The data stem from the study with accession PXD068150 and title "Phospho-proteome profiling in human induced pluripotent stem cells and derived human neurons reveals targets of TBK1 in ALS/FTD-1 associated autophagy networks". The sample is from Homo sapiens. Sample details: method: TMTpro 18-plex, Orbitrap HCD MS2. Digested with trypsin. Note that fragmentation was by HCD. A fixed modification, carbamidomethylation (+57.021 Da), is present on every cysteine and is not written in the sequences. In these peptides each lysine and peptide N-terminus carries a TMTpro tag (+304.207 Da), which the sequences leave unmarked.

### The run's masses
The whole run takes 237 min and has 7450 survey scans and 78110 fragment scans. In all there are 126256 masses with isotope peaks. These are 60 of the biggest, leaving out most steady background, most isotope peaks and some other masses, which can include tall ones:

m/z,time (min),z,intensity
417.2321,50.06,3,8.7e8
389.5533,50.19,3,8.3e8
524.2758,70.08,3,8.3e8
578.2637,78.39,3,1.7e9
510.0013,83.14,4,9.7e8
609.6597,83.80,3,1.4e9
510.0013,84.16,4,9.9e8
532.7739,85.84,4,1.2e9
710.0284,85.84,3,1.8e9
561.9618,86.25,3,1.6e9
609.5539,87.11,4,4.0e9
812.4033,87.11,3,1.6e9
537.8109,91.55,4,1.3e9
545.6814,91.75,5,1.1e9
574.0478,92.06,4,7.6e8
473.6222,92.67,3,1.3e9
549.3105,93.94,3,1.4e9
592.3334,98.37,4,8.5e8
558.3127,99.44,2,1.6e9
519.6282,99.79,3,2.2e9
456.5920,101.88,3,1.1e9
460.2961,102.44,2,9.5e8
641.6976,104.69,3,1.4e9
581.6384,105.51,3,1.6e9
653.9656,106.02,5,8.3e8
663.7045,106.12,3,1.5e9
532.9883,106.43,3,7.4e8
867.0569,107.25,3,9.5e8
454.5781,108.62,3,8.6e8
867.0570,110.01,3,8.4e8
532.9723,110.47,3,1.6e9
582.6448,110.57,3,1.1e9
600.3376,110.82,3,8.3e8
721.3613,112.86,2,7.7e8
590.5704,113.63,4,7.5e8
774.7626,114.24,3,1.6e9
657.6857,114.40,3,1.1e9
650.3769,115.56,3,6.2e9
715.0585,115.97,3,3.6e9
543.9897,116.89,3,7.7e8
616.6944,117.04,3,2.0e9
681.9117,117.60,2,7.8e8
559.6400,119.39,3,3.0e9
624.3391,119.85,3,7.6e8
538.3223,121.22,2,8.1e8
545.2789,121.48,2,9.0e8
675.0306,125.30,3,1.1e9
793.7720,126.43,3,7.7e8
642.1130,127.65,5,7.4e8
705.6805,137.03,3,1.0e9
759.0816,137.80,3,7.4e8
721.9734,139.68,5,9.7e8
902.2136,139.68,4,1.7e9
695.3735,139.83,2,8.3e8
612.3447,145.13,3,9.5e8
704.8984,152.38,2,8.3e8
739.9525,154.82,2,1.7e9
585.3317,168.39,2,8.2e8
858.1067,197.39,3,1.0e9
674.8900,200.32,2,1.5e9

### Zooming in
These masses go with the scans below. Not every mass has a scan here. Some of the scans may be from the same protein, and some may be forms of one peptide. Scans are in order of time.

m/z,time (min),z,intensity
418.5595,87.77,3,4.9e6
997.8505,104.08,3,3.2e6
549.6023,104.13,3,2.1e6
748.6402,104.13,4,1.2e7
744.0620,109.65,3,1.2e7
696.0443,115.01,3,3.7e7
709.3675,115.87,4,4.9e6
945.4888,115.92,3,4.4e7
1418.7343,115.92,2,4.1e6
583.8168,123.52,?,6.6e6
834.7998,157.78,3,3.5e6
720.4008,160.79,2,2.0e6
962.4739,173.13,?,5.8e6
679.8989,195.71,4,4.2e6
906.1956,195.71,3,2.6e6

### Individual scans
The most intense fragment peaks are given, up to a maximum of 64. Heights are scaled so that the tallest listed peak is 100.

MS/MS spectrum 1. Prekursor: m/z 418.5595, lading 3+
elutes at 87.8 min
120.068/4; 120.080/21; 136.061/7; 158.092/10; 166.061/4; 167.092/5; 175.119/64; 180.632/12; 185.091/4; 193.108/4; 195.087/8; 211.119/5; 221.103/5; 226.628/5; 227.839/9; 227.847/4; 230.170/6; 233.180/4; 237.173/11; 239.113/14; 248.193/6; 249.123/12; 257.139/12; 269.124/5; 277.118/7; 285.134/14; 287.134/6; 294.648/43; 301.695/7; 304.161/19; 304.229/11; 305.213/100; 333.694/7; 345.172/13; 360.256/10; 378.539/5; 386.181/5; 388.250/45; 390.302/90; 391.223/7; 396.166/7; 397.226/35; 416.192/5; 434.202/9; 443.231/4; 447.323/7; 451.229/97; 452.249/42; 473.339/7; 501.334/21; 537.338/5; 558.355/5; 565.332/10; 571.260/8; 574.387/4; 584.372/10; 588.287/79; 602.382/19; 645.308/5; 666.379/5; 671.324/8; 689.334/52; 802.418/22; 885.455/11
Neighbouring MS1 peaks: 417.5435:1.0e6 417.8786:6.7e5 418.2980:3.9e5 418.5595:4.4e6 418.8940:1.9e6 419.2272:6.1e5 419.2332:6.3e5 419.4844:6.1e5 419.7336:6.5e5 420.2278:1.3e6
Annotated peaks: 175.12: y1+ +R | 304.16: y2+ +E | 451.23: y3+ +F | 588.29: y4+ +H | 294.65: y4++ | 689.33: y5+ +T | 345.17: y5++ | 802.42: y6+ +I | 452.25: b1+ +M[+15.9949] | 565.33: b2+ +I | 666.38: b3+ +T | 158.09: y1-NH3+ | 287.13: y2-NH3+ | 434.20: y3-NH3+ | 571.26: y4-NH3+ | 671.32: y5-H2O+ | 501.33: b2-CH4SO+ | 602.38: b3-CH4SO+ | 537.34: a2+ | 397.23: parent-CH4SO+++ | 211.12: TH-CO internal | 221.10: TH-H2O internal | 239.11: TH internal | 249.12: FE-CO internal | 257.14: HF-CO internal | 277.12: FE internal | 285.13: HF internal | 386.18: THF internal | 120.08: F immonium | 305.21: tag ion
Peptide matches:
1. M[+15.9949]ITHFER (confident)
Protein: Transmembrane protein 87A (TMEM87A, Q8NBN3)

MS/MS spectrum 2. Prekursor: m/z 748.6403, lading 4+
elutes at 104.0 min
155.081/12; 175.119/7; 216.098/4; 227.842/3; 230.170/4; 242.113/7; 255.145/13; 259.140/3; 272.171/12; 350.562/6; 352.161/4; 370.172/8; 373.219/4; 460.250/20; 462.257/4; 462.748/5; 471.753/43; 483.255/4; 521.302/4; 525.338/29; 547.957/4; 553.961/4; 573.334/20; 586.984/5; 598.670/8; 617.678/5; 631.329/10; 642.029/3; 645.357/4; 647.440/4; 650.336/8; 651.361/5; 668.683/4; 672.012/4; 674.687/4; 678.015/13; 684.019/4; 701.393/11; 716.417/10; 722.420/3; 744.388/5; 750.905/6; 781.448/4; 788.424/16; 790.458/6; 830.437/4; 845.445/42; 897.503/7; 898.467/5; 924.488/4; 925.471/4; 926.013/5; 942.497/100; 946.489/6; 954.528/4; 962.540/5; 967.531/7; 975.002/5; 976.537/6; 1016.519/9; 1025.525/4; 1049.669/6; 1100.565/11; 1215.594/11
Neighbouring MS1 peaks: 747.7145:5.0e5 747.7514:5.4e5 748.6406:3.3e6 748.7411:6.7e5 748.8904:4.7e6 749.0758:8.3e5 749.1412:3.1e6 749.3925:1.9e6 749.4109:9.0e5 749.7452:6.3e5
Annotated peaks: 175.12: y1+ +R | 272.17: y2+ +P | 373.22: y3+ +T | 460.25: y4+ +S | 573.33: y5+ +L | 701.39: y6+ +Q | 788.42: y7+ +S | 845.45: y8+ +G | 942.50: y9+ +P | 471.75: y9++ | 1100.57: y11+ +GT | 1215.59: y12+ +N[+0.9840] | 946.49: b12++ | 631.33: b12+++ | 975.00: b13++ +G | 650.34: b13+++ | 1025.53: b14++ +T | 684.02: b14+++ | 255.15: y2-NH3+ | 924.49: y9-H2O+ | 925.47: y9-NH3+ | 462.75: y9-H2O++ | 1049.67: b4-H3PO4+ | 525.34: b4-H3PO4++ | 790.46: b10-H3PO4++ | 830.44: b10-H2O++ | 897.50: b12-H3PO4++ | 926.01: b13-H3PO4++ | 976.54: b14-H3PO4++ | 1016.52: b14-H2O++ | 744.39: parent-NH3++++ | 155.08: PG internal | 216.10: SQ internal | 242.11: PGS internal | 370.17: PGSQ internal | 483.26: PGSQL internal
Peptide matches:
1. RS[+79.9663]KSPASTSSVN[+0.9840]GTPGSQLSTPR (fairly confident)
Protein: Serine/threonine-protein kinase DCLK1 (DCLK1, O15075)

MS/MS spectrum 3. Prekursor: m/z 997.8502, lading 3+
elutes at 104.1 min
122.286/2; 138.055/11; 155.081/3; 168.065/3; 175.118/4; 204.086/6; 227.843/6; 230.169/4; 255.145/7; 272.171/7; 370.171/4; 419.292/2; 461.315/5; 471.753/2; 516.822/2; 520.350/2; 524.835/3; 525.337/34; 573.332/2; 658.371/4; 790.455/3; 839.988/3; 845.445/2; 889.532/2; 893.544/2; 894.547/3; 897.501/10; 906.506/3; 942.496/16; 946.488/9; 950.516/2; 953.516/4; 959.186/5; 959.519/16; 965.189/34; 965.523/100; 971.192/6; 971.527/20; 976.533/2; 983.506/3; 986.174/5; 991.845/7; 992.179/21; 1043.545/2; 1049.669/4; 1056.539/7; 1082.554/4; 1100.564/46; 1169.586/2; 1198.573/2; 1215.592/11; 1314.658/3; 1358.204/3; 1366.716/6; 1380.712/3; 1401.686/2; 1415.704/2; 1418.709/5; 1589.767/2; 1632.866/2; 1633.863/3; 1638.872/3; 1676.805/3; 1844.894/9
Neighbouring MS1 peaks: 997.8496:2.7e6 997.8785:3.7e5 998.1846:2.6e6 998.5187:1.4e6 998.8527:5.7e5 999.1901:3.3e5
Same neutral mass as scan 2, in a different charge state and at about the same time. A modification may sit on another residue here, which would move the fragments between the two sites. Shared peaks include scan 2's y1+, y2+, y5+, y8+, y9+, y9++, y11+ and y12+.
Annotated peaks: 175.12: y1+ +R | 272.17: y2+ +P | 573.33: y5+ +LST | 845.45: y8+ +GSQ | 942.50: y9+ +P | 471.75: y9++ | 1043.55: y10+ +T | 1100.56: y11+ +G | 1215.59: y12+ +N[+0.9840] | 1314.66: y13+ +V | 1401.69: y14+ +S | 1589.77: y16+ +TS | 1676.81: y17+ +S | 1844.89: y19+ +PA | 461.32: b1+ +R | 658.37: b6++ | 946.49: b12++ | 255.15: y2-NH3+ | 1082.55: y11-H2O+ | 1198.57: y12-NH3+ | 1049.67: b4-H3PO4+ | 525.34: b4-H3PO4++ | 790.46: b10-H3PO4++ | 839.99: b11-H3PO4++ | 897.50: b12-H3PO4++ | 976.53: b14-H3PO4++ | 520.35: a2+ | 965.19: parent-H3PO4+++ | 991.85: parent-H2O+++ | 992.18: parent-NH3+++ | 155.08: PG internal | 370.17: PGSQ internal | 965.52: parent-H3PO4+++ isotope
Peptide matches:
1. RSKS[+79.9663]PASTSSVN[+0.9840]GTPGSQLSTPR (fairly confident)
Protein: Serine/threonine-protein kinase DCLK1 (DCLK1, O15075)

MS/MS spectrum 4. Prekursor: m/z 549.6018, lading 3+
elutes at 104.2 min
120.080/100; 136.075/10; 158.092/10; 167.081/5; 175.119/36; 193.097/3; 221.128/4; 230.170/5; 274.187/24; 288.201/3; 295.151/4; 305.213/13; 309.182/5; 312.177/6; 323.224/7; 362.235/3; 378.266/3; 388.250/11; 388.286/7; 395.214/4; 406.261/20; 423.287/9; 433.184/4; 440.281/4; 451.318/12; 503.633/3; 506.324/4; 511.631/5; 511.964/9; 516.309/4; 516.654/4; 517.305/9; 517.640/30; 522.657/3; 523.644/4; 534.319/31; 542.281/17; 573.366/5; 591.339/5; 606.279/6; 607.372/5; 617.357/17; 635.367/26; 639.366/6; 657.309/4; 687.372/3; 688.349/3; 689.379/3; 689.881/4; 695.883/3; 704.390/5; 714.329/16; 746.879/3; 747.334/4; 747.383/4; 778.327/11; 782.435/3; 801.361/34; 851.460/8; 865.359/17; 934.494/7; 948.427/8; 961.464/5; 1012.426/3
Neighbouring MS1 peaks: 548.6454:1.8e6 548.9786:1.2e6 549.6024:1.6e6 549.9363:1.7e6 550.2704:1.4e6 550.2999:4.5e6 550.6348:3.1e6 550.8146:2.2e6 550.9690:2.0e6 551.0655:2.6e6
Annotated peaks: 175.12: y1+ +R | 312.18: y2+ +H | 606.28: y4+ +FM[+15.9949] | 778.33: y6+ +GD | 865.36: y7+ +S | 433.18: y7++ | 1012.43: y8+ +F | 406.26: b1+ +T | 534.32: b2+ +Q | 635.37: b3+ +T | 782.44: b4+ +F | 158.09: y1-NH3+ | 295.15: y2-NH3+ | 395.21: y3-CH4SO+ | 542.28: y4-CH4SO+ | 657.31: y5-CH4SO+ | 714.33: y6-CH4SO+ | 801.36: y7-CH4SO+ | 948.43: y8-CH4SO+ | 516.31: b2-H2O+ | 617.36: b3-H2O+ | 851.46: b5-H2O+ | 378.27: a1+ | 506.32: a2+ | 607.37: a3+ | 120.08: F immonium | 305.21: tag ion
Peptide matches:
1. TQTFSGDFM[+15.9949]HR (confident)
Protein: Transmembrane protein 87A (TMEM87A, Q8NBN3)

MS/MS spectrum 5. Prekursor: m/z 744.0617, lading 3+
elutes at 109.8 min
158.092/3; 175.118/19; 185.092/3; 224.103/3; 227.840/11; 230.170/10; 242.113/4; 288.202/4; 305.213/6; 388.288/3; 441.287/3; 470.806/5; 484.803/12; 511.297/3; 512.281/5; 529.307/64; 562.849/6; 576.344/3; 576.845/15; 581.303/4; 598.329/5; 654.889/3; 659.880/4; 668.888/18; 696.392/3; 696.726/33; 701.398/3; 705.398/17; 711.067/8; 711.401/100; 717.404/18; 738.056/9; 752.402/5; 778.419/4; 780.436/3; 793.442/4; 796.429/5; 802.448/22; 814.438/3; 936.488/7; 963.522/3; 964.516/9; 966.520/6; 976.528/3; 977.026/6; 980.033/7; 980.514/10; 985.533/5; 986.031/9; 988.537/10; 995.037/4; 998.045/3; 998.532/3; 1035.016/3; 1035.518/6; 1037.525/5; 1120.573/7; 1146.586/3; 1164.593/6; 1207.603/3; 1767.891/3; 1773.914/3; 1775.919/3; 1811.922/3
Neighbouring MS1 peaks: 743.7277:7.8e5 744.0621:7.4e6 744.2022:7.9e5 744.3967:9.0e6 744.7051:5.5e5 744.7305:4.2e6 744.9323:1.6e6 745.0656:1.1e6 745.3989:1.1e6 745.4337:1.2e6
Annotated peaks: 175.12: y1+ +R | 288.20: y2+ +L | 529.31: y5+ +PGS | 441.29: b3++ +SGK | 484.80: b4++ +S | 576.85: b6++ +PS | 668.89: b8++ +PS | 158.09: y1-NH3+ | 511.30: y5-H2O+ | 512.28: y5-NH3+ | 598.33: y6-H3PO4+ | 796.43: y8-H3PO4+ | 980.51: y10-H3PO4+ | 1164.59: y12-H3PO4+ | 659.88: b8-H2O++ | 802.45: b11-H3PO4++ | 711.40: parent-H3PO4+++ | 738.06: parent-H2O+++ | 185.09: SP internal | 224.10: PGS-H2O internal | 242.11: PGS internal | 305.21: tag ion
Peptide matches:
1. SGKSPSPSPTS[+79.9663]PGSLR (fairly confident)
2. SGKSPSPS[+79.9663]PTSPGSLR (doubtful)
The doubt is over which residue is modified.
Protein: Serine/threonine-protein kinase DCLK1 (DCLK1, O15075)

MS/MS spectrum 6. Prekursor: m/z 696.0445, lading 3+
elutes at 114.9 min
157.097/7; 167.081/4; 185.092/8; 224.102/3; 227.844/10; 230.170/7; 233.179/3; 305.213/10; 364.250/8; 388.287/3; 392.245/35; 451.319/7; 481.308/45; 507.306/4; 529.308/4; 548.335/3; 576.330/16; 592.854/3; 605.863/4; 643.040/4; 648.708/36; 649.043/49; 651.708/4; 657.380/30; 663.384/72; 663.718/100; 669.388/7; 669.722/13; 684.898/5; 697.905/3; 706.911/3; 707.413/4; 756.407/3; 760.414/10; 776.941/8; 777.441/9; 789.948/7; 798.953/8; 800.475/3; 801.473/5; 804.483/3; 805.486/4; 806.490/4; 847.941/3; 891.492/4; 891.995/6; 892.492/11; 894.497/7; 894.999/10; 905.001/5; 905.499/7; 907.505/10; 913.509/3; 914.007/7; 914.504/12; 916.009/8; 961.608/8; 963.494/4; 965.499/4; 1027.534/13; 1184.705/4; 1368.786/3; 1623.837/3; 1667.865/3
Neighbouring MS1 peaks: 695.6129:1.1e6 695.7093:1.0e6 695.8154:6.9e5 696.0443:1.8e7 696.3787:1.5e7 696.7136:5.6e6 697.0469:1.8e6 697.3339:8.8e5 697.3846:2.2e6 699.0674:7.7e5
Annotated peaks: 451.32: y1+ +K | 961.61: y6+ | 481.31: y6++ | 847.94: y13++ | 392.25: b1+ +S | 576.33: b3+ +PS | 760.41: b5+ +PS | 706.91: y11-H3PO4++ | 798.95: y13-H3PO4++ | 1027.53: b8-H3PO4+ | 364.25: a1+ | 548.34: a3+ | 663.38: parent-H3PO4+++ | 305.21: tag ion | 663.72: parent-H3PO4+++ isotope | 707.41: y11-H3PO4++ isotope
Peptide matches:
1. SPSPSPTS[+79.9663]PGSLRK (leaning)
2. SPSPSPT[+79.9663]SPGSLRK (doubtful)
The doubt is over which residue is modified.
Protein: Serine/threonine-protein kinase DCLK1 (DCLK1, O15075)

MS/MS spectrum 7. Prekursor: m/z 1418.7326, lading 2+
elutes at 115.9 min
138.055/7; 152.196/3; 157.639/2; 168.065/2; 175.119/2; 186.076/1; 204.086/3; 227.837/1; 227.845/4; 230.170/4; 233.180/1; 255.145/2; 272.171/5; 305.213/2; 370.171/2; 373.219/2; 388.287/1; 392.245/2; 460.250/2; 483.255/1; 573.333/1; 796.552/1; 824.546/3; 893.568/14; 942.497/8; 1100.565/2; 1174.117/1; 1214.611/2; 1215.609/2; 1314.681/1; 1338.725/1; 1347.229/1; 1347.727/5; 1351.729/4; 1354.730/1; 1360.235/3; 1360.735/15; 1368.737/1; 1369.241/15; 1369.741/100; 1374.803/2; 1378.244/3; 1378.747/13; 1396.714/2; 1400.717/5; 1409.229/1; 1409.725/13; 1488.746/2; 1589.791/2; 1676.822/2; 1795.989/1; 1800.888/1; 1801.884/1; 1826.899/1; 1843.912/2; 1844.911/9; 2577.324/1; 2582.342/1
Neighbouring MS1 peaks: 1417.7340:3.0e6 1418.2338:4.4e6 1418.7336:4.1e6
Annotated peaks: 175.12: y1+ +R | 272.17: y2+ +P | 373.22: y3+ +T | 460.25: y4+ +S | 573.33: y5+ +L | 942.50: y9+ | 1100.57: y11+ +GT | 1214.61: y12+ +N | 1400.72: y14+ +SV | 1843.91: y19+ | 392.25: b1+ +S | 824.55: b2+ +K | 255.15: y2-NH3+ | 1826.90: y19-NH3+ | 893.57: b3-H3PO4+ | 796.55: a2+ | 1368.74: parent-H3PO4++ | 370.17: NGTP internal | 483.26: PGSQL internal | 305.21: tag ion | 1215.61: y12+ isotope | 1369.24: parent-H3PO4++ isotope | 1369.74: parent-H3PO4++ 2nd isotope | 1844.91: y19+ isotope
Peptide matches:
1. SKS[+79.9663]PASTSSVNGTPGSQLSTPR selected as M+2 (leaning)
2. SKS[+79.9663]PASTSSVN[+0.9840]GTPGSQLSTPR selected as M+1 (doubtful)
Either deamidation, or the instrument picked a heavier isotope.
Protein: Serine/threonine-protein kinase DCLK1 (DCLK1, O15075)

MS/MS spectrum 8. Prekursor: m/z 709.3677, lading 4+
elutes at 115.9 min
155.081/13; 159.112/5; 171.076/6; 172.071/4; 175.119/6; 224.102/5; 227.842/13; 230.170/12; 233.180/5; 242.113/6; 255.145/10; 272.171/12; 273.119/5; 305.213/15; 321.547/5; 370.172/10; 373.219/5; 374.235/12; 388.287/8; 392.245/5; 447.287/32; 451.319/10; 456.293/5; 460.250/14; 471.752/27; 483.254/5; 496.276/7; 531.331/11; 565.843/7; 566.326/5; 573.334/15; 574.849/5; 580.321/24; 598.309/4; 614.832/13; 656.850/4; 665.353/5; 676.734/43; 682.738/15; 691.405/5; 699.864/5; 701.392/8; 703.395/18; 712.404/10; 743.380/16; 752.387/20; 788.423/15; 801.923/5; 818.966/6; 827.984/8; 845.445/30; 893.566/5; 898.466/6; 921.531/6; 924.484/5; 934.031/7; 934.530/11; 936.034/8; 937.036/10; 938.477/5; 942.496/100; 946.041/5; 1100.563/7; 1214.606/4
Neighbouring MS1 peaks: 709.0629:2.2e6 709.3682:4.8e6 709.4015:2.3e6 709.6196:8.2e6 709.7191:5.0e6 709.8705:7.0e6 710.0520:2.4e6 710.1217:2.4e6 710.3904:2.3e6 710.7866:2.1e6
Compared with scan 3, the neutral mass is about 157.09 Da lighter. The peaks in common include scan 3's y1+, y2+, y5+, y8+, y9+, y9++ and y11+.
Annotated peaks: 175.12: y1+ +R | 272.17: y2+ +P | 373.22: y3+ +T | 460.25: y4+ +S | 573.33: y5+ +L | 701.39: y6+ +Q | 788.42: y7+ +S | 845.45: y8+ +G | 942.50: y9+ +P | 471.75: y9++ | 1100.56: y11+ +GT | 1214.61: y12+ +N | 392.25: b1+ +S | 496.28: b3++ +KS[+79.9663] | 580.32: b5++ +PA | 255.15: y2-NH3+ | 924.48: y9-H2O+ | 893.57: b3-H3PO4+ | 447.29: b3-H3PO4++ | 531.33: b5-H3PO4++ | 574.85: b6-H3PO4++ | 614.83: b6-H2O++ | 665.35: b7-H2O++ | 712.40: b9-H3PO4++ | 752.39: b9-H2O++ | 801.92: b10-H2O++ | 818.97: b11-H3PO4++ | 938.48: b13-NH3++ | 155.08: PG internal | 172.07: NG internal | 224.10: PGS-H2O internal | 242.11: PGS internal | 273.12: NGT internal | 370.17: NGTP internal | 483.25: PGSQL internal | 305.21: tag ion
Peptide matches:
1. SKS[+79.9663]PASTSSVNGTPGSQLSTPR (fairly confident)
2. S[+79.9663]KSPASTSSVNGTPGSQLSTPR (doubtful)
The doubt is over which residue is modified.
Protein: Serine/threonine-protein kinase DCLK1 (DCLK1, O15075)

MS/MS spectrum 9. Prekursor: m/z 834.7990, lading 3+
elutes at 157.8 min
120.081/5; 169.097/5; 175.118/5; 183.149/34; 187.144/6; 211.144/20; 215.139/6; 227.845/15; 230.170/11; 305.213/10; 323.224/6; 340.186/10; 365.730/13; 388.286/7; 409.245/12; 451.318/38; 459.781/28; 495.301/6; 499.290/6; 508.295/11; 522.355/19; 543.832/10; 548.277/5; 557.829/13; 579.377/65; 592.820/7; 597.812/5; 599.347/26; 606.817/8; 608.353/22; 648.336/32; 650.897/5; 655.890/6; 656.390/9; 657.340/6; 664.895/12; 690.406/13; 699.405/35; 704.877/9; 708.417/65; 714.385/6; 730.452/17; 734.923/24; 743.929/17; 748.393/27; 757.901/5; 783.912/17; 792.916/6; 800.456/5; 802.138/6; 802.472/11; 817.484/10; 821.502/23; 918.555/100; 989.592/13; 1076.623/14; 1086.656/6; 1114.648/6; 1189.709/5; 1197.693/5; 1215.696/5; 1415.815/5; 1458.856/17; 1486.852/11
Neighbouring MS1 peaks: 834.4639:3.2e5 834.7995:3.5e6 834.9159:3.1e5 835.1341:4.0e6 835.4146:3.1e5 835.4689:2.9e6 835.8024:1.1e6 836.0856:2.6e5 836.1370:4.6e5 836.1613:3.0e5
Annotated peaks: 451.32: y1+ +K | 522.36: y2+ +A | 579.38: y3+ +G | 708.42: y4+ +E | 821.50: y5+ +L | 918.56: y6+ +P | 459.78: y6++ | 989.59: y7+ +A | 495.30: y7++ | 1076.62: y8+ +S | 1189.71: y9+ +L | 606.82: b8++ | 657.34: b9++ +T | 792.92: b12++ +LSA | 690.41: y4-H2O+ | 730.45: b4-H3PO4+ | 365.73: b4-H3PO4++ | 817.48: b5-H3PO4+ | 409.25: b5-H3PO4++ | 508.30: b7-H3PO4++ | 548.28: b7-H2O++ | 1114.65: b8-H3PO4+ | 557.83: b8-H3PO4++ | 597.81: b8-H2O++ | 1215.70: b9-H3PO4+ | 608.35: b9-H3PO4++ | 648.34: b9-H2O++ | 664.90: b10-H3PO4++ | 704.88: b10-H2O++ | 1415.82: b11-H3PO4+ | 748.39: b11-H2O++ | 1486.85: b12-H3PO4+ | 743.93: b12-H3PO4++ | 783.91: b12-H2O++ | 802.14: parent-H3PO4+++ | 169.10: AP internal | 183.15: PL-CO internal | 187.14: TL-CO internal | 211.14: PL internal | 215.14: TL internal | 340.19: PLE internal | 305.21: tag ion | 802.47: parent-H3PO4+++ isotope
Peptide matches:
1. RSLS[+79.9663]SPTVTLSAPLEGAK (leaning)
2. RS[+79.9663]LSSPTVTLSAPLEGAK (doubtful)
3. RSLSS[+79.9663]PTVTLSAPLEGAK (doubtful)
The doubt is over which residue is modified.
Protein: E3 ubiquitin-protein ligase NEDD4-like (NEDD4L, Q96PU5)

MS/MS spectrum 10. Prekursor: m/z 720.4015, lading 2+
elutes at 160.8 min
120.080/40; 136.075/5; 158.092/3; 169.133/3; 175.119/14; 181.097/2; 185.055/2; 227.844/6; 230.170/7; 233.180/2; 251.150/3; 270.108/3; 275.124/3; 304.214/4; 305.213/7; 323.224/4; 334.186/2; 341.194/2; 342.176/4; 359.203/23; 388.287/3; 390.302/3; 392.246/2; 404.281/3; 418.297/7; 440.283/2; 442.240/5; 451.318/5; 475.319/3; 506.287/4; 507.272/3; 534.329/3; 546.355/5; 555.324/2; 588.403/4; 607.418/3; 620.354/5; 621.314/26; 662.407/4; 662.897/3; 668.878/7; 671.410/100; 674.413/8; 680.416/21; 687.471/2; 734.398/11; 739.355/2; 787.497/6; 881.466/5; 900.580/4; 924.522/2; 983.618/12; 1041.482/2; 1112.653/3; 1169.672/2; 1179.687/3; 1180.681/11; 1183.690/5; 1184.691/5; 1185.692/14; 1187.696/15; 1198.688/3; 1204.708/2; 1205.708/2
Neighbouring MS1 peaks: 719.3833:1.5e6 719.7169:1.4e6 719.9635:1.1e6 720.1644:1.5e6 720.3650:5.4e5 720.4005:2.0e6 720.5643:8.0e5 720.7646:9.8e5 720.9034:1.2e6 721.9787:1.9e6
Annotated peaks: 175.12: y1+ +R | 359.20: y3+ +PS | 418.30: b1+ +L | 546.36: b2+ +Q | 674.41: b3+ +Q | 787.50: b4+ +L | 900.58: b5+ +L | 158.09: y1-NH3+ | 341.19: y3-H2O+ | 342.18: y3-NH3+ | 442.24: y4-H3PO4+ | 555.32: y5-H3PO4+ | 924.52: y8-H3PO4+ | 983.62: b6-H3PO4+ | 390.30: a1+ | 671.41: parent-H3PO4++ | 305.21: tag ion
Peptide matches:
1. LQQLLT[+79.9663]PSR (confident)
Protein: DENN domain-containing protein 4B (DENND4B, O75064)

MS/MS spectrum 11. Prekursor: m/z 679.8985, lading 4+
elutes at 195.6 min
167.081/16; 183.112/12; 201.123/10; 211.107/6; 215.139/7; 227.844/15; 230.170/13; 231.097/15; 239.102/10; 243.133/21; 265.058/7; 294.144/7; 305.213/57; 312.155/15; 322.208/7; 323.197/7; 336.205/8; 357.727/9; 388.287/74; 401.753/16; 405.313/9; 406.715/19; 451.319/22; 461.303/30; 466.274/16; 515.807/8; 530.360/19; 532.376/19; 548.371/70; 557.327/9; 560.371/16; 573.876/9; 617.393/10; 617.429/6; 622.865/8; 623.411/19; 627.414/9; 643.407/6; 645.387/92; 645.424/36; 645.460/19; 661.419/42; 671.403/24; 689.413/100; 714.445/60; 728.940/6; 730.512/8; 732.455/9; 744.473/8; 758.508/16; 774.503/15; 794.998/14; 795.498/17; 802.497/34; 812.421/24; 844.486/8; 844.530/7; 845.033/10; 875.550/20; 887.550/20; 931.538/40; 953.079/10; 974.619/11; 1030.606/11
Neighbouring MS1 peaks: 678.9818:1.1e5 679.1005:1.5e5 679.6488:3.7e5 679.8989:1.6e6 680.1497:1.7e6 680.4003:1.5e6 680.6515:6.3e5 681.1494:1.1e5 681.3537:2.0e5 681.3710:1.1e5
Annotated peaks: 689.41: b4+ | 802.50: b5+ +I | 1030.61: b7+ +LD | 671.40: b4-H2O+ | 661.42: a4+ | 774.50: a5+ | 305.21: tag ion
Peptide matches:
1. VVEGILDTLEGPNIPPIQRVPR (doubtful)
Protein: Protein YIPF3 (YIPF3, Q9GZM5), if the peptide is right

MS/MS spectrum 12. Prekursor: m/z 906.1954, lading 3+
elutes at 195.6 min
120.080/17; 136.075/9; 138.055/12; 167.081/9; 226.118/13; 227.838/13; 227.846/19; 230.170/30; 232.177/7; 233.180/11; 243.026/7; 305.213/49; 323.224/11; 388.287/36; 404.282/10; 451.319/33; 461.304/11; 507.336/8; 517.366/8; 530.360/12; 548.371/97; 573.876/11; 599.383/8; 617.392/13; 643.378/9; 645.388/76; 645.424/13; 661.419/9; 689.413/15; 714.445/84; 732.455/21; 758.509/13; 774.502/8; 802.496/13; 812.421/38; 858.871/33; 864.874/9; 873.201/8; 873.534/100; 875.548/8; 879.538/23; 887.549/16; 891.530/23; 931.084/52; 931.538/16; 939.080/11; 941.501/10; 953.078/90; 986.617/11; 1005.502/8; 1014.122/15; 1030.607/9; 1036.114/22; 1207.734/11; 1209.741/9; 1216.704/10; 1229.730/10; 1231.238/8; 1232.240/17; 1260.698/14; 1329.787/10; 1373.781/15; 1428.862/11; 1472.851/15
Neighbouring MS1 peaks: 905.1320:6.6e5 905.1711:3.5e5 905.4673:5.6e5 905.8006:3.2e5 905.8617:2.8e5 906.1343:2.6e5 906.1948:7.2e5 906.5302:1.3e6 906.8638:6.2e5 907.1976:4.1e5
Annotated peaks: 404.28: b1+ +V | 689.41: b4+ +VEG | 802.50: b5+ +I | 1030.61: b7+ +LD | 1373.78: b10+ +TLE | 661.42: a4+ | 774.50: a5+ | 305.21: tag ion
Peptide matches:
1. VVEGILDTLEGPNIPPIQRVPR (leaning)
Protein: Protein YIPF3 (YIPF3, Q9GZM5), if the peptide is right

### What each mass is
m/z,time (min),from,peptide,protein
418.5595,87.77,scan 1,M[+15.9949]ITHFER,TMEM87A
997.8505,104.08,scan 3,RSKS[+79.9663]PASTSSVN[+0.9840]GTPGSQLSTPR,DCLK1
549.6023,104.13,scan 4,TQTFSGDFM[+15.9949]HR,TMEM87A
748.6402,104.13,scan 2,RS[+79.9663]KSPASTSSVN[+0.9840]GTPGSQLSTPR,DCLK1
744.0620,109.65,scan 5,SGKSPSPSPTS[+79.9663]PGSLR (site uncertain),DCLK1
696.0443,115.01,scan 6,SPSPSPTS[+79.9663]PGSLRK (site uncertain),DCLK1
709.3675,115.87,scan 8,SKS[+79.9663]PASTSSVNGTPGSQLSTPR (site uncertain),DCLK1
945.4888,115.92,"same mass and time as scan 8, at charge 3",SKS[+79.9663]PASTSSVNGTPGSQLSTPR (site uncertain),DCLK1
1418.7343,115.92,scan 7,SKS[+79.9663]PASTSSVNGTPGSQLSTPR selected as M+2 (uncertain),DCLK1
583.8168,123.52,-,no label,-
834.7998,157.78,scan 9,RSLS[+79.9663]SPTVTLSAPLEGAK (site uncertain),NEDD4L
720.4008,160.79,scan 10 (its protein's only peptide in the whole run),LQQLLT[+79.9663]PSR,DENND4B (rests on one peptide)
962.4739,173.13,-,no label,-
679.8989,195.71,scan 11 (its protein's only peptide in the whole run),VVEGILDTLEGPNIPPIQRVPR (only a guess),"YIPF3, if the peptide is right (rests on one peptide)"
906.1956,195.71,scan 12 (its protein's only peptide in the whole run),VVEGILDTLEGPNIPPIQRVPR (uncertain),"YIPF3, if the peptide is right (rests on one peptide)"

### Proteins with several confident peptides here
- Scans 1 and 4: 2 peptides of Transmembrane protein 87A (TMEM87A, Q8NBN3). These scans cover residues 134-144 and 545-551 of its 555 residues.
- Scans 2, 3, 5, 6, 7 and 8: 4 peptides of Serine/threonine-protein kinase DCLK1 (DCLK1, O15075). These scans cover residues 304-343 of its 740 residues.